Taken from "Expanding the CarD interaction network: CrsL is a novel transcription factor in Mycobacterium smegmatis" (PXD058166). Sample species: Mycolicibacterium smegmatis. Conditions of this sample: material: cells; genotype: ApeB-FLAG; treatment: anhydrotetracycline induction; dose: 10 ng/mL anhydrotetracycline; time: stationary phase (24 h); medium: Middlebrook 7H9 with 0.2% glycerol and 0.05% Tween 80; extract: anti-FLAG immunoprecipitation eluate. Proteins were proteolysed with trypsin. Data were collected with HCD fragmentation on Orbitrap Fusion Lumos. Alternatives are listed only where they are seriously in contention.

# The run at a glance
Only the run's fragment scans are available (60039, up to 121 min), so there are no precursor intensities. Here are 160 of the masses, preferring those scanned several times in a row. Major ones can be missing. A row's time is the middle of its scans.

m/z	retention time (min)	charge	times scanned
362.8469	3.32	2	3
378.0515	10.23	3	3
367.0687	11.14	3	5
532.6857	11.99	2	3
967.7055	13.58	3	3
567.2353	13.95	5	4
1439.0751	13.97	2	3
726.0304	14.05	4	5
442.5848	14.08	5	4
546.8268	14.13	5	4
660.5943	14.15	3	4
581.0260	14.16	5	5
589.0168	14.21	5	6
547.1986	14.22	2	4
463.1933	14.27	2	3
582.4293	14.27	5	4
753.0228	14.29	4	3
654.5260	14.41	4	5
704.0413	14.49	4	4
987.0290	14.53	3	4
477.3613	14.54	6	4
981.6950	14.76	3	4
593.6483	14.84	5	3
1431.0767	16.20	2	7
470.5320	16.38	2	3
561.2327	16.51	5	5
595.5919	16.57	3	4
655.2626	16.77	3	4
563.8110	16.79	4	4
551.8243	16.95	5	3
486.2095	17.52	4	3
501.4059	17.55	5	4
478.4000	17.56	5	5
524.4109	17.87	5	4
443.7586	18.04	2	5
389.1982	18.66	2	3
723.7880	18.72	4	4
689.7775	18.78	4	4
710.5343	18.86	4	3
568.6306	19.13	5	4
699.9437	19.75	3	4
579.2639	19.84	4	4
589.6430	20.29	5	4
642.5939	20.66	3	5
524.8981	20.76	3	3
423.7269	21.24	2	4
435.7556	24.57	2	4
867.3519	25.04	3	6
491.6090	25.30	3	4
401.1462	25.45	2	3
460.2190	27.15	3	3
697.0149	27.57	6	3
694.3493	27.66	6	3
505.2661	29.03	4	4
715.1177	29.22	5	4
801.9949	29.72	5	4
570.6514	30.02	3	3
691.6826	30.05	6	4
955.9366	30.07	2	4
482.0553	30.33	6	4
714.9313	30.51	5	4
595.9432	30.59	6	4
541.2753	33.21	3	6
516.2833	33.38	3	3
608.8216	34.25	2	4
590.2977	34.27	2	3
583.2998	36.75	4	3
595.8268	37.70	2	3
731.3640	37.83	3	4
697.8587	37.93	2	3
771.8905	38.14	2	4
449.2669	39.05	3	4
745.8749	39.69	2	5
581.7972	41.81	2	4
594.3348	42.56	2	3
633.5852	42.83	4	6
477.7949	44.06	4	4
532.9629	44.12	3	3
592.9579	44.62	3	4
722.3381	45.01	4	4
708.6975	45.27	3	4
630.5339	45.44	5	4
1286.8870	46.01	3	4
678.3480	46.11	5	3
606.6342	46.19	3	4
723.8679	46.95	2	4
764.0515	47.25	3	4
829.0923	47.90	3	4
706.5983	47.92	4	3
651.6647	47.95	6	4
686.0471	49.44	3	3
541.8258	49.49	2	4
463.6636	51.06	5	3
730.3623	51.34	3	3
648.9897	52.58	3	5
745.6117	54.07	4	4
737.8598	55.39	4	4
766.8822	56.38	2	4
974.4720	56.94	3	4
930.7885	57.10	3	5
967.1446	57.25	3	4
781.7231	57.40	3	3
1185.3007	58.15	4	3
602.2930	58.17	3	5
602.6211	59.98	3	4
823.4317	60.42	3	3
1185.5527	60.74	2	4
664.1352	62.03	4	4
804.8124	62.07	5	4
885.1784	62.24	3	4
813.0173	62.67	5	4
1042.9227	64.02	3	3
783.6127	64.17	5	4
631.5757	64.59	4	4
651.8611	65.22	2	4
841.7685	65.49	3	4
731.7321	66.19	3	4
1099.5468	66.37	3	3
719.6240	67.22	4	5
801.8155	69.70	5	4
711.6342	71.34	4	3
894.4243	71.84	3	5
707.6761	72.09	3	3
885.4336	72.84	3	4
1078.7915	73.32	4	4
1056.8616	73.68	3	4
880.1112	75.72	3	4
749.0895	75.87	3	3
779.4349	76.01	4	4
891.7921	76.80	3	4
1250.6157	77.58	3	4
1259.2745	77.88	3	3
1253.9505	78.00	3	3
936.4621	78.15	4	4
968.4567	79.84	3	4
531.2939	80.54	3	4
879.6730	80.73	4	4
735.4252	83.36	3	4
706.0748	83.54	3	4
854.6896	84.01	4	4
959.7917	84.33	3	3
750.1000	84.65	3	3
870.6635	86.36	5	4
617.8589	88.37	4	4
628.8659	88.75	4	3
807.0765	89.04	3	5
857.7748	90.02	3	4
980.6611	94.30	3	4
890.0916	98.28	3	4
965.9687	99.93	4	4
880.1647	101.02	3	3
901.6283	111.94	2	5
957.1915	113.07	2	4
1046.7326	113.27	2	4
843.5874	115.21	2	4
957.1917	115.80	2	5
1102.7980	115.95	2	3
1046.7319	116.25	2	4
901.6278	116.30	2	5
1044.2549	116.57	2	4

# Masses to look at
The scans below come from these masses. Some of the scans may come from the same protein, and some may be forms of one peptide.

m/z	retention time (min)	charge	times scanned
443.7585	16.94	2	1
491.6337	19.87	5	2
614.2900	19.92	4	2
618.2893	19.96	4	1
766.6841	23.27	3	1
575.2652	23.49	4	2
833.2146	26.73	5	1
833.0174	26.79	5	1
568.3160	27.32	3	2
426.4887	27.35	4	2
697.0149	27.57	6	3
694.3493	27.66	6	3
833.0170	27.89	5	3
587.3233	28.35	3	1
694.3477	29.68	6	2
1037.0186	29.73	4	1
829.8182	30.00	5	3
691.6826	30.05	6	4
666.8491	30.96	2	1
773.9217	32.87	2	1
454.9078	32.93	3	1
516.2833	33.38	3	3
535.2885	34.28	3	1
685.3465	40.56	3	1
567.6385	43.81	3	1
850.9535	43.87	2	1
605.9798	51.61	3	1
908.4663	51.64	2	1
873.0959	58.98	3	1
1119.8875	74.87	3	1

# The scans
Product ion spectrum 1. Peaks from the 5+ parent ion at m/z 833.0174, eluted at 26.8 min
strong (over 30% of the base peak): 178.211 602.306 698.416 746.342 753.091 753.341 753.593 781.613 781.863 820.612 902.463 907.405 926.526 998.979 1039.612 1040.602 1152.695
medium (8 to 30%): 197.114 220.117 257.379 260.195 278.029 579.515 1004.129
Fragment matches: 260.195 -> y2 +LK; 698.416 -> y7; 926.526 -> y9 +EV; 1039.612 -> y10 +I; 1152.695 -> y11 +L; 602.306 -> b6
Candidates, best first:
* RVAGSMVASGDM(+15.99)AHATHPNYPERHEPGHLIEVNAGPVLK | 0.55

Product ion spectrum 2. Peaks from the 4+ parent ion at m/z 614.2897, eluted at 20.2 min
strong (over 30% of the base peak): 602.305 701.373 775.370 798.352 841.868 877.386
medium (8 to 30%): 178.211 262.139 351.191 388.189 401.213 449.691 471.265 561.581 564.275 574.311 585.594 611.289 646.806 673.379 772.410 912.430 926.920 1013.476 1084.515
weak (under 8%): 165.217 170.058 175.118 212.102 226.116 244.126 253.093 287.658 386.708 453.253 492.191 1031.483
Fragment matches: 175.118 -> y1 +R; 401.213 -> y3 +PE; 564.275 -> y4 +Y; 775.370 -> y6 +PN; 388.189 -> y6^2; 912.430 -> y7 +H; 1013.476 -> y8 +T; 1084.515 -> y9 +A; 611.289 -> y10^2 +H; 646.806 -> y11^2 +A; 798.352 -> y14^2 +GDM; 841.868 -> y15^2 +S; 561.581 -> y15^3; 877.386 -> y16^2 +A; 926.920 -> y17^2 +V; 471.265 -> b5; 602.305 -> b6 +M; 701.373 -> b7 +V; 351.191 -> b7^2; 772.410 -> b8 +A; 386.708 -> b8^2; 1031.483 -> b11 +SGD; 453.253 -> b5-H2O; 574.311 -> a6; 673.379 -> a7; 212.102 -> PN internal
Candidates, best first:
* RVAGSMVASGDMAHATHPNYPER | 0.99

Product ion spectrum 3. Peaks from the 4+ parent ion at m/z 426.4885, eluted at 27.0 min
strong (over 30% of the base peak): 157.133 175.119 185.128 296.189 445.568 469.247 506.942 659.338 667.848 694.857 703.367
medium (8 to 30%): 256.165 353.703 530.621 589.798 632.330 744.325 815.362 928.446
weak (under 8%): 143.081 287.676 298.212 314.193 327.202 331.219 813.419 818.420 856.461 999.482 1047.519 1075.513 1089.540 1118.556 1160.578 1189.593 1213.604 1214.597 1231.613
Fragment matches: 175.119 -> y1 +R; 331.219 -> y2 +R; 296.189 -> y4^2 +FL; 353.703 -> y5^2 +D; 632.330 -> y10^2; 667.848 -> y11^2 +A; 445.568 -> y11^3; 703.367 -> y12^2 +A; 469.247 -> y12^3; 506.942 -> y13^3 +L; 530.621 -> y14^3 +A; 185.128 -> b2 +IA; 298.212 -> b3 +L; 314.193 -> y2-NH3; 287.676 -> y4-NH3^2; 818.420 -> y6-NH3; 659.338 -> y11-NH3^2; 694.857 -> y12-NH3^2; 157.133 -> a2; 143.081 -> AA internal; 256.165 -> ALA internal; 327.202 -> ALAA internal
Candidates, best first:
* IALAAGQSREDFLRR | 0.99

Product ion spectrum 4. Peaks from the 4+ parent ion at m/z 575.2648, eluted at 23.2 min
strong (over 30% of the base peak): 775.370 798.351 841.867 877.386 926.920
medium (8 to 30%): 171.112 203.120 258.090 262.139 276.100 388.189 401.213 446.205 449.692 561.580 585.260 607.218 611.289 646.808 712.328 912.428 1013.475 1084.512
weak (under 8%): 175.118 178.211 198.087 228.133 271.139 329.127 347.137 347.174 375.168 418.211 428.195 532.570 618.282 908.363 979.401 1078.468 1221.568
Relative to scan 2, this peptide measures about 156.10 Da lighter. Recurring here: scan 2's y9, y10^2, y11^2, y14^2, y15^2, y15^3, y16^2 and y17^2. Moved by the same mass: scan 2's b6 to 446.205 (b5 here).
Fragment matches: 175.118 -> y1 +R; 401.213 -> y3 +PE; 775.370 -> y6 +PNY; 388.189 -> y6^2; 912.428 -> y7 +H; 1013.475 -> y8 +T; 1084.512 -> y9 +A; 1221.568 -> y10 +H; 611.289 -> y10^2; 646.808 -> y11^2 +A; 712.328 -> y12^2 +M; 798.351 -> y14^2 +GD; 532.570 -> y14^3; 841.867 -> y15^2 +S; 561.580 -> y15^3; 877.386 -> y16^2 +A; 585.260 -> y16^3; 926.920 -> y17^2 +V; 618.282 -> y17^3; 171.112 -> b2 +VA; 228.133 -> b3 +G; 446.205 -> b5 +SM; 428.195 -> b5-H2O; 418.211 -> a5; 258.090 -> GSM-H2O internal; 276.100 -> GSM internal; 347.137 -> AGSM internal; 375.168 -> PNY internal
Candidates, best first:
* VAGSMVASGDMAHATHPNYPER | 0.99

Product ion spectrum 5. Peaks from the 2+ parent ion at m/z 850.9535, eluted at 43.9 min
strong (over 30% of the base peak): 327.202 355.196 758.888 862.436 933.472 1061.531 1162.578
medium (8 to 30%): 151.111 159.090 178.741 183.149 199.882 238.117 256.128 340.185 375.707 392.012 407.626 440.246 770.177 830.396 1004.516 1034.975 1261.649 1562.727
Fragment matches: 862.436 -> y8; 933.472 -> y9 +A; 1004.516 -> y10 +A; 1061.531 -> y11 +G; 1162.578 -> y12 +T; 1261.649 -> y13 +V; 758.888 -> y16^2 +PSA; 440.246 -> b5; 238.117 -> APS-H2O internal; 256.128 -> APS internal; 355.196 -> PSAV internal
Candidates, best first:
* LAPSAVTGAAGEFVSAPR | 0.90

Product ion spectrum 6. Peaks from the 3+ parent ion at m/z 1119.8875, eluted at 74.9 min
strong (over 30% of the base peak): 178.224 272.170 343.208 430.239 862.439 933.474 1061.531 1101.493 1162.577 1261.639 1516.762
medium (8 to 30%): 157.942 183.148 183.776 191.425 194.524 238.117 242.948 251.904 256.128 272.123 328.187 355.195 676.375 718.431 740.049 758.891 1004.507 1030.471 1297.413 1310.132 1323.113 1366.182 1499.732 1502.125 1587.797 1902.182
Relative to scan 5, the neutral mass is about 1656.75 Da heavier. Shared peaks include scan 5's y8, y9, y10, y11, y12, y13 and y16^2.
Fragment matches: 272.170 -> y2 +PR; 343.208 -> y3 +A; 430.239 -> y4 +S; 676.375 -> y6 +FV; 862.439 -> y8 +GE; 933.474 -> y9 +A; 1004.507 -> y10 +A; 1061.531 -> y11 +G; 1162.577 -> y12 +T; 1261.639 -> y13 +V; 1516.762 -> y16 +PSA; 758.891 -> y16^2; 1587.797 -> y17 +A; 272.123 -> b3 +GVD; 1499.732 -> y16-NH3; 238.117 -> APS-H2O internal; 256.128 -> APS internal; 328.187 -> DVL internal; 355.195 -> PSAV internal
Candidates, best first:
* GVDAADVLGFDLMTHDLAPSAVTGAAGEFVSAPR | 0.90

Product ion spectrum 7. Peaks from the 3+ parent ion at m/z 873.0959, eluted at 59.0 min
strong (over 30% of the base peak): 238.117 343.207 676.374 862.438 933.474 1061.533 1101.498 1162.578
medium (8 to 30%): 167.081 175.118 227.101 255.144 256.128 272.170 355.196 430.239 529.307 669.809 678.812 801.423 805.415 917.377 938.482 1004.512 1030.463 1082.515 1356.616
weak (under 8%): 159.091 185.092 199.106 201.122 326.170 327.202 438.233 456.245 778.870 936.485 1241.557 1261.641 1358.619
Against scan 6, the neutral mass is about 740.37 Da lighter. The peaks in common include scan 6's y4, y6, y8, y9, y10, y11, y12 and y13.
Fragment matches: 175.118 -> y1 +R; 272.170 -> y2 +P; 343.207 -> y3 +A; 430.239 -> y4 +S; 529.307 -> y5 +V; 676.374 -> y6 +F; 805.415 -> y7 +E; 862.438 -> y8 +G; 933.474 -> y9 +A; 1004.512 -> y10 +A; 1061.533 -> y11 +G; 1162.578 -> y12 +T; 1261.641 -> y13 +V; 917.377 -> b8; 1030.463 -> b9 +L; 1101.498 -> b10 +A; 1356.616 -> b13 +PSA; 678.812 -> b13^2; 778.870 -> b15^2 +VT; 255.144 -> y2-NH3; 669.809 -> b13-H2O^2; 167.081 -> PS-H2O internal; 185.092 -> PS internal; 201.122 -> VT internal; 238.117 -> APS-H2O internal; 256.128 -> APS internal; 355.196 -> PSAV internal; 456.245 -> PSAVT internal
Candidates, best first:
* GFDLMTHDLAPSAVTGAAGEFVSAPR | 0.99

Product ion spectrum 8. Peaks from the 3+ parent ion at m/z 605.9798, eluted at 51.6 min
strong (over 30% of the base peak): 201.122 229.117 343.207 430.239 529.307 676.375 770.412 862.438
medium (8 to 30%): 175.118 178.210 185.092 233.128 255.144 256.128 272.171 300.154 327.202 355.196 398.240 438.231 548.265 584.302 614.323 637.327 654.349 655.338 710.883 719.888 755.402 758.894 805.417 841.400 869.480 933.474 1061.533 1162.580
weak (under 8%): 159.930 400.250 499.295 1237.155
Compared with scan 5, this peptide measures about 115.03 Da heavier. The peaks in common include scan 5's y8, y9, y11, y12 and y16^2.
Fragment matches: 175.118 -> y1 +R; 272.171 -> y2 +P; 343.207 -> y3 +A; 430.239 -> y4 +S; 529.307 -> y5 +V; 676.375 -> y6 +F; 805.417 -> y7 +E; 862.438 -> y8 +G; 933.474 -> y9 +A; 1061.533 -> y11 +GA; 1162.580 -> y12 +T; 758.894 -> y16^2; 229.117 -> b2 +DL; 300.154 -> b3 +A; 654.349 -> b7; 255.144 -> y2-NH3; 201.122 -> a2; 185.092 -> PS internal; 256.128 -> APS internal; 355.196 -> PSAV internal
Candidates, best first:
* DLAPSAVTGAAGEFVSAPR | 0.99

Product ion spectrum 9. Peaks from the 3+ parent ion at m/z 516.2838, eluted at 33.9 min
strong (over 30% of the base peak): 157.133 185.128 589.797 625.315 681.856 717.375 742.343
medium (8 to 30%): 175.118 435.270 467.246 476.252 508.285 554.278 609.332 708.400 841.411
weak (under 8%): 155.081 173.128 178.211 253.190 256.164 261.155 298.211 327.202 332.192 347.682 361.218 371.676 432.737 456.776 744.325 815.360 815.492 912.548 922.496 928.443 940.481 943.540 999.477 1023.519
Against scan 3, this peptide measures about 156.10 Da lighter. The peaks in common include scan 3's b2, b3 and y1. Shifted by that mass, divided by the ion's charge: that scan's y10^2 to 554.278 (y9^2 here), y11^2 to 589.797 (y10^2 here), y12^2 to 625.315 (y11^2 here).
Fragment matches: 175.118 -> y1 +R; 435.270 -> y3 +FL; 554.278 -> y9^2; 589.797 -> y10^2 +A; 625.315 -> y11^2 +A; 681.856 -> y12^2 +L; 717.375 -> y13^2 +A; 185.128 -> b2 +IA; 298.211 -> b3 +L; 157.133 -> a2; 256.164 -> ALA internal; 327.202 -> ALAA internal
Candidates, best first:
* IALAAGQSREDFLR | 0.99
Likely co-fragmented peptide: LSREHAVASPVPGLTVIAGGK (4+), giving 261.155 -> y3; 332.192 -> y4; 815.492 -> y9; 912.548 -> y10

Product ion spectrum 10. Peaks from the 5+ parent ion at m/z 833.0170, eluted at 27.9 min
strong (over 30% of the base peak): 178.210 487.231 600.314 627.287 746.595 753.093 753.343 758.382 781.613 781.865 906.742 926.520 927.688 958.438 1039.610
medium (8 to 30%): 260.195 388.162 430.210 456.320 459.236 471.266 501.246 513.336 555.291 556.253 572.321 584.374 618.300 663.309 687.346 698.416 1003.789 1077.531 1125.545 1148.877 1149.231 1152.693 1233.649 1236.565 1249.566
Fragment matches: 260.195 -> y2 +LK; 456.320 -> y4 +PV; 513.336 -> y5 +G; 584.374 -> y6 +A; 698.416 -> y7 +N; 926.520 -> y9 +EV; 1039.610 -> y10 +I; 1152.693 -> y11 +L; 1233.649 -> y22^2; 471.266 -> b5; 618.300 -> b6 +M(+15.99); 1249.566 -> b13; 906.742 -> b25^3; 1003.789 -> b28^3 +PGH
Candidates, best first:
* RVAGSM(+15.99)VASGDMAHATHPNYPERHEPGHLIEVNAGPVLK | 0.90

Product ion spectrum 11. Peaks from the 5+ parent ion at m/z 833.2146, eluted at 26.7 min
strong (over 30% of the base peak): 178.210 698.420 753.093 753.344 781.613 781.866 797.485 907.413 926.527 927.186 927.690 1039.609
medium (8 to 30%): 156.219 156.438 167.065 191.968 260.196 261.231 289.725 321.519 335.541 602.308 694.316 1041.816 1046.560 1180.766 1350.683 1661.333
Fragment matches: 260.196 -> y2 +LK; 698.420 -> y7; 797.485 -> y8 +V; 926.527 -> y9 +E; 1039.609 -> y10 +I; 1046.560 -> y19^2; 602.308 -> b6
Candidates, best first:
* RVAGSMVASGDM(+15.99)AHATHPNYPERHEPGHLIEVNAGPVLK picked at isotope +1 | 0.40
* RVAGSMVASGDM(+15.99)AHATHPN(+0.98)YPERHEPGHLIEVNAGPVLK | 0.10

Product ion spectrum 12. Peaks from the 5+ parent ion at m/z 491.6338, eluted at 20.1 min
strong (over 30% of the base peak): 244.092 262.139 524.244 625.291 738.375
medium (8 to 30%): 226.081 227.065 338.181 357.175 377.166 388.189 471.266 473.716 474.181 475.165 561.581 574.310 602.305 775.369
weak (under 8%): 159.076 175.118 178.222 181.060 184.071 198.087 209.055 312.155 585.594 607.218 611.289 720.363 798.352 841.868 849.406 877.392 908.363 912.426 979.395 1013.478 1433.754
Same neutral mass as scan 2, at another charge and at about the same time. Recurring here: scan 2's y6^2, y7, y8, y10^2, y14^2, y15^2, y15^3 and y16^2.
Fragment matches: 175.118 -> y1 +R; 775.369 -> y6; 388.189 -> y6^2; 912.426 -> y7 +H; 1013.478 -> y8 +T; 611.289 -> y10^2 +HA; 798.352 -> y14^2; 841.868 -> y15^2 +S; 561.581 -> y15^3; 877.392 -> y16^2 +A; 471.266 -> b5; 602.305 -> b6 +M; 574.310 -> a6
Candidates, best first:
* RVAGSMVASGDMAHATHPNYPER | 0.90
Likely co-fragmented peptide: DQLTGEYR (2+), giving 244.092 -> b2; 338.181 -> y2; 357.175 -> b3; 524.244 -> y4; 625.291 -> y5; 738.375 -> y6

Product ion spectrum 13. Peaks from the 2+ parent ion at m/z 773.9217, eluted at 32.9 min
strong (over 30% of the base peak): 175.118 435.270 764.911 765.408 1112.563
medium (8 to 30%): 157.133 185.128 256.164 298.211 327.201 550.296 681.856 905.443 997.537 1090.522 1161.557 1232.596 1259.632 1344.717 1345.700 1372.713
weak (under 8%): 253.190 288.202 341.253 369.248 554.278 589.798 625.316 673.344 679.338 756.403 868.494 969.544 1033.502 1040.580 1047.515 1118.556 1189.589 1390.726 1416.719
The same neutral mass as scan 9, at another charge. Recurring here: scan 9's b2, b3, y1, y3, y9^2, y10^2, y11^2 and y12^2.
Fragment matches: 175.118 -> y1 +R; 288.202 -> y2 +L; 435.270 -> y3 +F; 550.296 -> y4 +D; 679.338 -> y5 +E; 554.278 -> y9^2; 589.798 -> y10^2 +A; 625.316 -> y11^2 +A; 681.856 -> y12^2 +L; 185.128 -> b2 +IA; 298.211 -> b3 +L; 369.248 -> b4 +A; 868.494 -> b9; 997.537 -> b10 +E; 1112.563 -> b11 +D; 1259.632 -> b12 +F; 1372.713 -> b13 +L; 905.443 -> y7-NH3; 1033.502 -> y8-NH3; 1090.522 -> y9-NH3; 1161.557 -> y10-NH3; 1232.596 -> y11-NH3; 673.344 -> y12-NH3^2; 1416.719 -> y13-NH3; 157.133 -> a2; 341.253 -> a4; 969.544 -> a10; 1344.717 -> a13; 764.911 -> precursor-H2O^2; 765.408 -> precursor-NH3^2; 256.164 -> ALA internal; 327.201 -> ALAA internal
Candidates, best first:
* IALAAGQSREDFLR | 0.99

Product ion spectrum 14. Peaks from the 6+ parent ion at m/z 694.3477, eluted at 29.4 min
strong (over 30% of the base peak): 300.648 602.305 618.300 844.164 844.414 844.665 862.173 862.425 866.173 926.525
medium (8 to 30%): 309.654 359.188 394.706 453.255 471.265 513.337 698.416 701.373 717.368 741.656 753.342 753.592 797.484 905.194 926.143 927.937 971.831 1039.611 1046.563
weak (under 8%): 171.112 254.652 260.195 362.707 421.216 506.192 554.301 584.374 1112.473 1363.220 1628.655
Same neutral mass as scan 10, in a different charge state, but 2 min later. Recurring here: that scan's b5, b6, y2, y5, y6, y7, y9 and y10.
Fragment matches: 260.195 -> y2 +LK; 513.337 -> y5 +GPV; 584.374 -> y6 +A; 698.416 -> y7 +N; 797.484 -> y8 +V; 926.525 -> y9 +E; 1039.611 -> y10 +I; 1046.563 -> y19^2; 471.265 -> b5; 618.300 -> b6 +M(+15.99); 309.654 -> b6^2; 717.368 -> b7 +V; 359.188 -> b7^2; 394.706 -> b8^2 +A; 453.255 -> b5-H2O; 554.301 -> b6-CH4SO; 300.648 -> b6-H2O^2
Candidates, best first:
* RVAGSM(+15.99)VASGDMAHATHPNYPERHEPGHLIEVNAGPVLK | 0.85

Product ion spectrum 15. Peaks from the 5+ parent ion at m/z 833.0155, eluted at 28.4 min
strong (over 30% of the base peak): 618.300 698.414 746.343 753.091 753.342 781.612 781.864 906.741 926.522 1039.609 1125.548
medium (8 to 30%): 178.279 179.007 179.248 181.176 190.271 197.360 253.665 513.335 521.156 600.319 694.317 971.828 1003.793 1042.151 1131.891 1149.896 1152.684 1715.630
Same neutral mass as scan 14, at another charge. Recurring here: scan 14's b6, y5, y7, y9 and y10.
Fragment matches: 513.335 -> y5; 698.414 -> y7 +NA; 926.522 -> y9 +EV; 1039.609 -> y10 +I; 1152.684 -> y11 +L; 618.300 -> b6; 906.741 -> b25^3; 1003.793 -> b28^3 +PGH
Candidates, best first:
* RVAGSM(+15.99)VASGDMAHATHPNYPERHEPGHLIEVNAGPVLK | 0.55

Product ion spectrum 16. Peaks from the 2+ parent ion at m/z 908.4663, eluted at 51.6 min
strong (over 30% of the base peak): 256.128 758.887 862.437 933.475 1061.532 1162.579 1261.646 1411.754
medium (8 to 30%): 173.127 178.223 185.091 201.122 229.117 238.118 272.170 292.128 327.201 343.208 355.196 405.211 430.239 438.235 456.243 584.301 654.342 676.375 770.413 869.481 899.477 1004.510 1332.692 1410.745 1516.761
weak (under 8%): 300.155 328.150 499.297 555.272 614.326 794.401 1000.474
Same neutral mass as scan 8, in a different charge state and at about the same time. Recurring here: that scan's y3, y4, y6, y8, y9, y11, y12 and y16^2.
Fragment matches: 272.170 -> y2 +PR; 343.208 -> y3 +A; 430.239 -> y4 +S; 676.375 -> y6 +FV; 862.437 -> y8 +GE; 933.475 -> y9 +A; 1004.510 -> y10 +A; 1061.532 -> y11 +G; 1162.579 -> y12 +T; 1261.646 -> y13 +V; 1332.692 -> y14 +A; 1516.761 -> y16 +PS; 758.887 -> y16^2; 794.401 -> y17^2 +A; 229.117 -> b2 +DL; 300.155 -> b3 +A; 555.272 -> b6 +PSA; 654.342 -> b7 +V; 201.122 -> a2; 185.091 -> PS internal; 238.118 -> APS-H2O internal; 256.128 -> APS internal; 355.196 -> PSAV internal; 405.211 -> FVSA internal; 456.243 -> PSAVT internal
Candidates, best first:
* DLAPSAVTGAAGEFVSAPR | 0.99

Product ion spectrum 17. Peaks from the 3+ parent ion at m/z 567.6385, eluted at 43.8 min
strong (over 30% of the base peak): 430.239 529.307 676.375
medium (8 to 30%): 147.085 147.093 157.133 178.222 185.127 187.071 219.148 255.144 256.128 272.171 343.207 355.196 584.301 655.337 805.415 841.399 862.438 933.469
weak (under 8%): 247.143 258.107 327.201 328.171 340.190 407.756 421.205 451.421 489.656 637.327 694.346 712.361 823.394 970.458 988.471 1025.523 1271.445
Against scan 8, the neutral mass is about 115.02 Da lighter. Recurring here: scan 8's y2, y3, y4, y5, y6, y7, y8 and y9. Shifted by that mass: scan 8's b3 to 185.127 (b2 here).
Fragment matches: 272.171 -> y2 +PR; 343.207 -> y3 +A; 430.239 -> y4 +S; 529.307 -> y5 +V; 676.375 -> y6 +F; 805.415 -> y7 +E; 862.438 -> y8 +G; 933.469 -> y9 +A; 185.127 -> b2 +LA; 1025.523 -> b12; 255.144 -> y2-NH3; 157.133 -> a2; 187.071 -> GE internal; 219.148 -> FV-CO internal; 247.143 -> FV internal; 256.128 -> APS internal; 258.107 -> AGE internal; 355.196 -> PSAV internal
Candidates, best first:
* LAPSAVTGAAGEFVSAPR | 0.99

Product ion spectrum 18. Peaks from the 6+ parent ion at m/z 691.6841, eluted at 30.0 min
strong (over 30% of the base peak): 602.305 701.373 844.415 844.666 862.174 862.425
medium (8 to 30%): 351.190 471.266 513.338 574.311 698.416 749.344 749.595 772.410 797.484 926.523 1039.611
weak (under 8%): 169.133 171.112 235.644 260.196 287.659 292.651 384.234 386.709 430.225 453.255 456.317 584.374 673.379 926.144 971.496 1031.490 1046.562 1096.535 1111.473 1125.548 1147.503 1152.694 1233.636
Relative to scan 14, the neutral mass is about 15.98 Da lighter. Recurring here: scan 14's y2, y5, y6, y7, y8, y9, y10 and y19^2. Moved by the same mass, divided by the ion's charge: scan 14's b6 to 602.305, b7 to 701.373, b7^2 to 351.190, b8^2 to 386.709.
Fragment matches: 260.196 -> y2 +LK; 456.317 -> y4 +PV; 513.338 -> y5 +G; 584.374 -> y6 +A; 698.416 -> y7 +N; 797.484 -> y8 +V; 926.523 -> y9 +E; 1039.611 -> y10 +I; 1152.694 -> y11 +L; 1046.562 -> y19^2; 1233.636 -> y22^2 +PNY; 971.496 -> y26^3; 384.234 -> b4; 471.266 -> b5 +S; 602.305 -> b6 +M; 701.373 -> b7 +V; 351.190 -> b7^2; 772.410 -> b8 +A; 386.709 -> b8^2; 430.225 -> b9^2 +S; 1031.490 -> b11 +GD; 453.255 -> b5-H2O; 292.651 -> b6-H2O^2; 574.311 -> a6; 673.379 -> a7; 171.112 -> VA internal
Candidates, best first:
* RVAGSMVASGDMAHATHPNYPERHEPGHLIEVNAGPVLK | 0.99

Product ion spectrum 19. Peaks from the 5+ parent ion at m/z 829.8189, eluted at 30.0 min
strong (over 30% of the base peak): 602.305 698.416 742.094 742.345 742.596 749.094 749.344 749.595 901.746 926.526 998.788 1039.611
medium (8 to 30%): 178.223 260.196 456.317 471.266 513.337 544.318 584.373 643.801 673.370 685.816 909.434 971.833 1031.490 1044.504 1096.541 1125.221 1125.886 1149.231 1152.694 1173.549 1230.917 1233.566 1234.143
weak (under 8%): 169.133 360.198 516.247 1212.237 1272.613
Same neutral mass as scan 18, in a different charge state and at about the same time. Recurring here: that scan's y2, y4, y5, y6, y7, y9, y10 and y11.
Fragment matches: 260.196 -> y2 +LK; 456.317 -> y4 +PV; 513.337 -> y5 +G; 584.373 -> y6 +A; 698.416 -> y7 +N; 926.526 -> y9 +EV; 1039.611 -> y10 +I; 1152.694 -> y11 +L; 1125.221 -> y31^3; 471.266 -> b5; 602.305 -> b6 +M; 1031.490 -> b11; 516.247 -> b11^2; 1233.566 -> b13 +MA; 685.816 -> b14^2 +H
Candidates, best first:
* RVAGSMVASGDMAHATHPNYPERHEPGHLIEVNAGPVLK | 0.90
Likely co-fragmented peptide: KVVVTKDETTIVEGAGDAEAIQGR (3+), giving 360.198 -> y3; 544.318 -> y5; 1044.504 -> y11; 1173.549 -> y12; 1272.613 -> y13

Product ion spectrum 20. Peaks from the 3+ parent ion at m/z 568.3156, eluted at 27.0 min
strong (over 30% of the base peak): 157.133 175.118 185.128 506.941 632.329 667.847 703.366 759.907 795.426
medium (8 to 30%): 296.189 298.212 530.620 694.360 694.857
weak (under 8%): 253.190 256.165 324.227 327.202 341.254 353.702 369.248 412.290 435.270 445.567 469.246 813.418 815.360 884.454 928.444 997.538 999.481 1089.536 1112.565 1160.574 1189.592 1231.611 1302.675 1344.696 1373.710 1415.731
Same neutral mass as scan 3, in a different charge state and at about the same time. Recurring here: scan 3's y4^2, y5^2, y10^2, y11^2, y12^2, y12^3, y13^3 and y14^3.
Fragment matches: 175.118 -> y1 +R; 296.189 -> y4^2 +FLR; 353.702 -> y5^2 +D; 632.329 -> y10^2; 667.847 -> y11^2 +A; 703.366 -> y12^2 +A; 469.246 -> y12^3; 759.907 -> y13^2 +L; 506.941 -> y13^3; 795.426 -> y14^2 +A; 530.620 -> y14^3; 185.128 -> b2 +IA; 298.212 -> b3 +L; 369.248 -> b4 +A; 997.538 -> b10; 1112.565 -> b11 +D; 694.360 -> y12-H2O^2; 694.857 -> y12-NH3^2; 157.133 -> a2; 341.254 -> a4; 256.165 -> ALA internal; 327.202 -> ALAA internal
Candidates, best first:
* IALAAGQSREDFLRR | 0.99

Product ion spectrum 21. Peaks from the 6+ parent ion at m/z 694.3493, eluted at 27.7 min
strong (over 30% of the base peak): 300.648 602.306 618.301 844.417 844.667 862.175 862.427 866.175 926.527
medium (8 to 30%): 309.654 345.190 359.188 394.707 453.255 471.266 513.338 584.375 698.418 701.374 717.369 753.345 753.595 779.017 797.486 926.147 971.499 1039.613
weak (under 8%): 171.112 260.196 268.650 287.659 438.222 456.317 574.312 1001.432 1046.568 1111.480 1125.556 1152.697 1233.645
The same neutral mass as scan 10, in a different charge state and at about the same time. The peaks in common include scan 10's y4, y5, y6, y7, y9, y10, y11 and y22^2.
Fragment matches: 260.196 -> y2 +LK; 456.317 -> y4 +PV; 513.338 -> y5 +G; 584.375 -> y6 +A; 698.418 -> y7 +N; 797.486 -> y8 +V; 926.527 -> y9 +E; 1039.613 -> y10 +I; 1152.697 -> y11 +L; 1046.568 -> y19^2; 1233.645 -> y22^2 +PNY; 971.499 -> y26^3; 471.266 -> b5; 618.301 -> b6 +M(+15.99); 309.654 -> b6^2; 717.369 -> b7 +V; 359.188 -> b7^2; 394.707 -> b8^2 +A; 438.222 -> b9^2 +S; 453.255 -> b5-H2O; 300.648 -> b6-H2O^2; 171.112 -> VA internal
Candidates, best first:
* RVAGSM(+15.99)VASGDMAHATHPNYPERHEPGHLIEVNAGPVLK | 0.85

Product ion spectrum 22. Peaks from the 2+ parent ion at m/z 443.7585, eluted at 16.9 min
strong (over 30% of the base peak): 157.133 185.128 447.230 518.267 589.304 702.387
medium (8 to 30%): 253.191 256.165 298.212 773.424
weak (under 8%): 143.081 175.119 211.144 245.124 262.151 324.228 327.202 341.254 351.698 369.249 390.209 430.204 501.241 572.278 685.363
Relative to scan 13, this peptide measures about 660.33 Da lighter. Shared peaks include that scan's b2, b3, b4 and y1. Moved by the same mass, divided by the ion's charge: that scan's y12^2 to 351.698 (y7^2 here).
Fragment matches: 175.119 -> y1 +R; 262.151 -> y2 +S; 390.209 -> y3 +Q; 447.230 -> y4 +G; 518.267 -> y5 +A; 589.304 -> y6 +A; 702.387 -> y7 +L; 351.698 -> y7^2; 773.424 -> y8 +A; 185.128 -> b2 +IA; 298.212 -> b3 +L; 369.249 -> b4 +A; 245.124 -> y2-NH3; 430.204 -> y4-NH3; 501.241 -> y5-NH3; 572.278 -> y6-NH3; 685.363 -> y7-NH3; 157.133 -> a2; 341.254 -> a4; 143.081 -> AA internal; 256.165 -> ALA internal; 327.202 -> ALAA internal
Candidates, best first:
* IALAAGQSR | 0.99

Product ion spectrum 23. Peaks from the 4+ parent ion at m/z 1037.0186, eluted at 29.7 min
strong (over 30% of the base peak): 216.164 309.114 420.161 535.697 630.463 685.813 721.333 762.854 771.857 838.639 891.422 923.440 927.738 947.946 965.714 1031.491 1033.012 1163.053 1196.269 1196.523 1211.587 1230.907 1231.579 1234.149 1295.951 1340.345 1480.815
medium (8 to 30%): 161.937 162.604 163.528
Fragment matches: 1031.491 -> b11; 685.813 -> b14^2 +MAH; 721.333 -> b15^2 +A; 771.857 -> b16^2 +T; 1211.587 -> b34^3; 1295.951 -> b37^3 +GPV; 762.854 -> b16-H2O^2
Candidates, best first:
* RVAGSMVASGDMAHATHPNYPERHEPGHLIEVNAGPVLK | 0.60

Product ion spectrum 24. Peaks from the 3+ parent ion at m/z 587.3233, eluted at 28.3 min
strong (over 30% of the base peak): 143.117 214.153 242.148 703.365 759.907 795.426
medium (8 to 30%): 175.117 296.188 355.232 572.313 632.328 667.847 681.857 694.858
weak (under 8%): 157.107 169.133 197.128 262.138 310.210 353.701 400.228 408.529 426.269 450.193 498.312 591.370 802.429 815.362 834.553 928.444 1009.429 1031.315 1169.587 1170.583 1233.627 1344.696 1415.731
Against scan 20, this peptide measures about 57.02 Da heavier. Shared peaks include scan 20's y1, y4^2, y5^2, y10^2, y11^2, y12^2, y13^2 and y14^2. Shifted by that mass: scan 20's b2 to 242.148, b3 to 355.232, b4 to 426.269, b11 to 1169.587.
Fragment matches: 175.117 -> y1 +R; 591.370 -> y4 +FLR; 296.188 -> y4^2; 353.701 -> y5^2 +D; 632.328 -> y10^2; 667.847 -> y11^2 +A; 703.365 -> y12^2 +A; 759.907 -> y13^2 +L; 795.426 -> y14^2 +A; 242.148 -> b2 +(+57.02)-IA; 355.232 -> b3 +L; 426.269 -> b4 +A; 1169.587 -> b11; 157.107 -> y1-H2O; 694.858 -> y12-NH3^2; 143.117 -> a1; 214.153 -> a2; 1170.583 -> b11+i
Candidates, best first:
* (+57.02)-IALAAGQSREDFLRR | 0.85

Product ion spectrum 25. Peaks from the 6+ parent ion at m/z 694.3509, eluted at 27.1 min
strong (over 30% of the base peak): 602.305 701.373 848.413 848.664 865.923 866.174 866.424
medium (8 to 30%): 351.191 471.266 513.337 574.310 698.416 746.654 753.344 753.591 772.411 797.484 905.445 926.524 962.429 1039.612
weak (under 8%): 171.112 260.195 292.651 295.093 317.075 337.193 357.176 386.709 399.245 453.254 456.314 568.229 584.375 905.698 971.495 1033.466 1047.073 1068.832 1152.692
The same precursor as scan 21. A modification may sit on another residue here, which would move the fragments between the two sites. Recurring here: scan 21's y5, y6, y7, y8, y9, y10, y11 and y26^3.
Fragment matches: 260.195 -> y2 +LK; 456.314 -> y4 +PV; 513.337 -> y5 +G; 584.375 -> y6 +A; 698.416 -> y7 +N; 797.484 -> y8 +V; 399.245 -> y8^2; 926.524 -> y9 +E; 1039.612 -> y10 +I; 1152.692 -> y11 +L; 971.495 -> y26^3; 471.266 -> b5; 602.305 -> b6 +M; 701.373 -> b7 +V; 351.191 -> b7^2; 772.411 -> b8 +A; 386.709 -> b8^2; 453.254 -> b5-H2O; 292.651 -> b6-H2O^2; 574.310 -> a6; 171.112 -> VA internal
Candidates, best first:
* RVAGSMVASGDM(+15.99)AHATHPNYPERHEPGHLIEVNAGPVLK | 0.90

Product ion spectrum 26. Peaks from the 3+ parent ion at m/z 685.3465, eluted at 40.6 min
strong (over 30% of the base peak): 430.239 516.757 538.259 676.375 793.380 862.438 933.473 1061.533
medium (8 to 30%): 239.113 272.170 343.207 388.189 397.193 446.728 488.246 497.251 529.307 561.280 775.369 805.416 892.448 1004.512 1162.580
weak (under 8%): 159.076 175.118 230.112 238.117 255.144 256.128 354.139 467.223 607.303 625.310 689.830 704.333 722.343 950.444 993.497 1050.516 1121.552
Compared with scan 16, the neutral mass is about 238.10 Da heavier. Recurring here: that scan's y3, y4, y6, y8, y9, y10, y11 and y12. Moved by the same mass: scan 16's b2 to 467.223 (b4 here), b3 to 538.259 (b5 here), b6 to 793.380 (b8 here), b7 to 892.448 (b9 here).
Fragment matches: 175.118 -> y1 +R; 272.170 -> y2 +P; 343.207 -> y3 +A; 430.239 -> y4 +S; 529.307 -> y5 +V; 676.375 -> y6 +F; 805.416 -> y7 +E; 862.438 -> y8 +G; 933.473 -> y9 +A; 1004.512 -> y10 +A; 1061.533 -> y11 +G; 1162.580 -> y12 +T; 239.113 -> b2 +TH; 354.139 -> b3 +D; 467.223 -> b4 +L; 538.259 -> b5 +A; 722.343 -> b7 +PS; 793.380 -> b8 +A; 397.193 -> b8^2; 892.448 -> b9 +V; 446.728 -> b9^2; 993.497 -> b10 +T; 497.251 -> b10^2; 1050.516 -> b11 +G; 1121.552 -> b12 +A; 561.280 -> b12^2; 625.310 -> b14^2 +AG; 689.830 -> b15^2 +E; 255.144 -> y2-NH3; 704.333 -> b7-H2O; 775.369 -> b8-H2O; 388.189 -> b8-H2O^2; 488.246 -> b10-H2O^2; 516.757 -> b11-H2O^2; 159.076 -> SA internal; 230.112 -> TGA internal; 238.117 -> APS-H2O internal; 256.128 -> APS internal
Candidates, best first:
* THDLAPSAVTGAAGEFVSAPR | 0.99

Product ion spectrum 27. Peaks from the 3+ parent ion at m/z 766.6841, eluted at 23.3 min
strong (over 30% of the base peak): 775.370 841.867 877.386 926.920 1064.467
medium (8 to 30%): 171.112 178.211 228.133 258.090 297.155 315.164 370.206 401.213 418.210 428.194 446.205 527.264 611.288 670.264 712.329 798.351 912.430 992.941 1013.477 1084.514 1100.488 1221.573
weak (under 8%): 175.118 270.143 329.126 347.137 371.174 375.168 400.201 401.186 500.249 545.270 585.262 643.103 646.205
Same neutral mass as scan 4, in a different charge state and at about the same time. Shared peaks include scan 4's y9, y10, y10^2, y12^2, y14^2, y15^2, y16^2 and y17^2.
Fragment matches: 175.118 -> y1 +R; 401.213 -> y3 +PE; 775.370 -> y6 +PNY; 912.430 -> y7 +H; 1013.477 -> y8 +T; 1084.514 -> y9 +A; 1221.573 -> y10 +H; 611.288 -> y10^2; 712.329 -> y12^2 +MA; 798.351 -> y14^2 +GD; 841.867 -> y15^2 +S; 877.386 -> y16^2 +A; 926.920 -> y17^2 +V; 1064.467 -> y20^2 +GSM; 171.112 -> b2 +VA; 228.133 -> b3 +G; 315.164 -> b4 +S; 446.205 -> b5 +M; 545.270 -> b6 +V; 297.155 -> b4-H2O; 428.194 -> b5-H2O; 527.264 -> b6-H2O; 418.210 -> a5; 347.137 -> AGSM internal; 375.168 -> PNY internal
Candidates, best first:
* VAGSMVASGDMAHATHPNYPER | 0.99

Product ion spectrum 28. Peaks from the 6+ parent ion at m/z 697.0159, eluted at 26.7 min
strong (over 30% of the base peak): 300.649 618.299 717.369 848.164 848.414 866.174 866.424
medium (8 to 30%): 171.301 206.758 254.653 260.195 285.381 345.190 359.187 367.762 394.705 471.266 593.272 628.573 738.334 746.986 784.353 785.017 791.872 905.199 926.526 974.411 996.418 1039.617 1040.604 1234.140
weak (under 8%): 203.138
Compared with scan 25, the neutral mass is about 15.99 Da heavier. The peaks in common include that scan's b5, y2, y9 and y10. Shifted by that mass, divided by the ion's charge: scan 25's b6 to 618.299, b7 to 717.369, b7^2 to 359.187, b8^2 to 394.705.
Fragment matches: 260.195 -> y2 +LK; 926.526 -> y9; 1039.617 -> y10 +I; 471.266 -> b5; 618.299 -> b6 +M(+15.99); 717.369 -> b7 +V; 359.187 -> b7^2; 394.705 -> b8^2 +A; 300.649 -> b6-H2O^2
Candidates, best first:
* RVAGSM(+15.99)VASGDM(+15.99)AHATHPNYPERHEPGHLIEVNAGPVLK | 0.60

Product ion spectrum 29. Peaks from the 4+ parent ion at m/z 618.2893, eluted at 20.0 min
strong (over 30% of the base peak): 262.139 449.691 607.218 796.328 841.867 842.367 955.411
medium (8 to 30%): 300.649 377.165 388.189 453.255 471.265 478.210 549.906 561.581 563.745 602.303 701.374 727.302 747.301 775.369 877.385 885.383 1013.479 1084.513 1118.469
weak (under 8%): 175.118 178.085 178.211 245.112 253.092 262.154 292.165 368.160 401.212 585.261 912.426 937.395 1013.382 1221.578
Relative to scan 12, the neutral mass is about 16.00 Da heavier. Shared peaks include scan 12's b5, b6, y1, y6, y6^2, y7 and y8. Moved by the same mass, divided by the ion's charge: that scan's y16^2 to 885.383.
Fragment matches: 175.118 -> y1 +R; 401.212 -> y3 +PE; 775.369 -> y6 +PNY; 388.189 -> y6^2; 912.426 -> y7 +H; 1013.479 -> y8 +T; 1084.513 -> y9 +A; 1221.578 -> y10 +H; 885.383 -> y16^2; 471.265 -> b5; 602.303 -> b6 +M; 701.374 -> b7 +V; 453.255 -> b5-H2O
Candidates, best first:
* RVAGSMVASGDM(+15.99)AHATHPNYPER | 0.85

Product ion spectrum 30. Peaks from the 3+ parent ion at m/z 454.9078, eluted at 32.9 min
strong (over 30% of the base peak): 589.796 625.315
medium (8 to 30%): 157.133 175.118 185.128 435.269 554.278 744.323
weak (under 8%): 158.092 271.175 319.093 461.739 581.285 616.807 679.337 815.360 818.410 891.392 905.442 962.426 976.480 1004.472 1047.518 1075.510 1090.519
Compared with scan 13, the neutral mass is about 184.13 Da lighter. The peaks in common include scan 13's b2, y1, y3, y5, y9^2, y10^2 and y11^2. Moved by the same mass: scan 13's b12 to 1075.510 (b10 here).
Fragment matches: 175.118 -> y1 +R; 435.269 -> y3 +FL; 679.337 -> y5 +ED; 461.739 -> y7^2 +SR; 554.278 -> y9^2 +GQ; 589.796 -> y10^2 +A; 625.315 -> y11^2 +A; 185.128 -> b2 +LA; 1075.510 -> b10; 158.092 -> y1-NH3; 271.175 -> y2-NH3; 818.410 -> y6-NH3; 905.442 -> y7-NH3; 1090.519 -> y9-NH3; 581.285 -> y10-NH3^2; 616.807 -> y11-NH3^2; 157.133 -> a2; 1047.518 -> a10
Candidates, best first:
* LAAGQSREDFLR | 0.99

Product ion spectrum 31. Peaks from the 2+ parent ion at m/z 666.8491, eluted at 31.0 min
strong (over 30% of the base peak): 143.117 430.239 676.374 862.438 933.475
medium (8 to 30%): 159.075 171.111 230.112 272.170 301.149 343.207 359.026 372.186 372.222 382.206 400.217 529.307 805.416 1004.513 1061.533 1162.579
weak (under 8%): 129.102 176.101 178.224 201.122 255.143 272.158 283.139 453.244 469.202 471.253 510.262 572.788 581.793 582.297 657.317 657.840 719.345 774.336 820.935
Against scan 5, this peptide measures about 368.21 Da lighter. Shared peaks include scan 5's y8, y9, y10 and y12.
Fragment matches: 272.170 -> y2 +PR; 343.207 -> y3 +A; 430.239 -> y4 +S; 529.307 -> y5 +V; 676.374 -> y6 +F; 805.416 -> y7 +E; 862.438 -> y8 +G; 933.475 -> y9 +A; 1004.513 -> y10 +A; 1162.579 -> y12 +TG; 581.793 -> y12^2; 171.111 -> b2 +AV; 272.158 -> b3 +T; 400.217 -> b5 +GA; 471.253 -> b6 +A; 657.317 -> b8 +GE; 255.143 -> y2-NH3; 572.788 -> y12-H2O^2; 382.206 -> b5-H2O; 453.244 -> b6-H2O; 510.262 -> b7-H2O; 143.117 -> a2; 372.222 -> a5; 657.840 -> precursor-H2O^2; 159.075 -> TG internal; 201.122 -> VT internal; 230.112 -> TGA internal; 301.149 -> TGAA internal; 582.297 -> y12^2+i
Candidates, best first:
* AVTGAAGEFVSAPR | 0.99

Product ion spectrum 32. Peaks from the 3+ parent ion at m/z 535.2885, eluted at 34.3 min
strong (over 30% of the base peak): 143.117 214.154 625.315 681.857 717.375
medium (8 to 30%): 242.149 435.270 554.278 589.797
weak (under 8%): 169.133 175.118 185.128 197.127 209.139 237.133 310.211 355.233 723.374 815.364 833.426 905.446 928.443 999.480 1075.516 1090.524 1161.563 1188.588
Compared with scan 9, this peptide measures about 57.01 Da heavier. Shared peaks include that scan's y1, y3, y9^2, y10^2, y11^2, y12^2 and y13^2. Shifted by that mass: scan 9's b2 to 242.149, b3 to 355.233.
Fragment matches: 175.118 -> y1 +R; 435.270 -> y3 +FL; 554.278 -> y9^2; 589.797 -> y10^2 +A; 625.315 -> y11^2 +A; 681.857 -> y12^2 +L; 717.375 -> y13^2 +A; 242.149 -> b2 +(+57.02)-IA; 355.233 -> b3 +L; 905.446 -> y7-NH3; 1090.524 -> y9-NH3; 1161.563 -> y10-NH3; 143.117 -> a1; 214.154 -> a2; 185.128 -> AL internal
Candidates, best first:
* (+57.02)-IALAAGQSREDFLR | 0.85

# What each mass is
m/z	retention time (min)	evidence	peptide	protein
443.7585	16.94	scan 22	IALAAGQSR	apeB
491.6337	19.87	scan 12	RVAGSMVASGDMAHATHPNYPER	apeB
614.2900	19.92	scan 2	RVAGSMVASGDMAHATHPNYPER	apeB
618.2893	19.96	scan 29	RVAGSMVASGDM(+15.99)AHATHPNYPER	apeB
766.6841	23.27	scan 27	VAGSMVASGDMAHATHPNYPER	apeB
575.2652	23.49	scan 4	VAGSMVASGDMAHATHPNYPER	apeB
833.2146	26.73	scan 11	RVAGSMVASGDM(+15.99)AHATHPNYPERHEPGHLIEVNAGPVLK picked at isotope +1 (only a guess)	apeB, if the peptide is right
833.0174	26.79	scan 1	RVAGSMVASGDM(+15.99)AHATHPNYPERHEPGHLIEVNAGPVLK (uncertain)	apeB, if the peptide is right
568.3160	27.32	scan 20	IALAAGQSREDFLRR	apeB
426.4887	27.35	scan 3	IALAAGQSREDFLRR	apeB
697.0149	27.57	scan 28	RVAGSM(+15.99)VASGDM(+15.99)AHATHPNYPERHEPGHLIEVNAGPVLK (uncertain)	apeB, if the peptide is right
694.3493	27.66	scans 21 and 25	RVAGSMVASGDM(+15.99)AHATHPNYPERHEPGHLIEVNAGPVLK	apeB
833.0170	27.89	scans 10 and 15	RVAGSM(+15.99)VASGDMAHATHPNYPERHEPGHLIEVNAGPVLK	apeB
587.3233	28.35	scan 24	(+57.02)-IALAAGQSREDFLRR	apeB
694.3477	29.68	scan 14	RVAGSM(+15.99)VASGDMAHATHPNYPERHEPGHLIEVNAGPVLK	apeB
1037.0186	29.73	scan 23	RVAGSMVASGDMAHATHPNYPERHEPGHLIEVNAGPVLK (uncertain)	apeB, if the peptide is right
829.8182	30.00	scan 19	RVAGSMVASGDMAHATHPNYPERHEPGHLIEVNAGPVLK	apeB
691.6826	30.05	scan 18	RVAGSMVASGDMAHATHPNYPERHEPGHLIEVNAGPVLK	apeB
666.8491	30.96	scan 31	AVTGAAGEFVSAPR	apeB
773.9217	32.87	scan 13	IALAAGQSREDFLR	apeB
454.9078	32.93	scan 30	LAAGQSREDFLR	apeB
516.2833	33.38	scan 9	IALAAGQSREDFLR	apeB
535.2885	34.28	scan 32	(+57.02)-IALAAGQSREDFLR	apeB
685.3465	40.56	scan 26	THDLAPSAVTGAAGEFVSAPR	apeB
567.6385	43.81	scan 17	LAPSAVTGAAGEFVSAPR	apeB
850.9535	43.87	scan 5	LAPSAVTGAAGEFVSAPR	apeB
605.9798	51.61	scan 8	DLAPSAVTGAAGEFVSAPR	apeB
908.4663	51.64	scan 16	DLAPSAVTGAAGEFVSAPR	apeB
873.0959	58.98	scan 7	GFDLMTHDLAPSAVTGAAGEFVSAPR	apeB
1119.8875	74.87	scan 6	GVDAADVLGFDLMTHDLAPSAVTGAAGEFVSAPR	apeB

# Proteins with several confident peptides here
- Scans 2, 3, 4, 5, 6, 7, 8, 9, 10, 12, 13, 14, 16, 17, 18, 19, 20, 21, 22, 24, 25, 26, 27, 29, 30, 31 and 32: 13 peptides of Probable M18 family aminopeptidase 2 (apeB, I7FLC6). These scans cover residues 191-224 and 278-330 of its 421 residues. Scans 1, 11, 15, 23 and 28 may belong here too.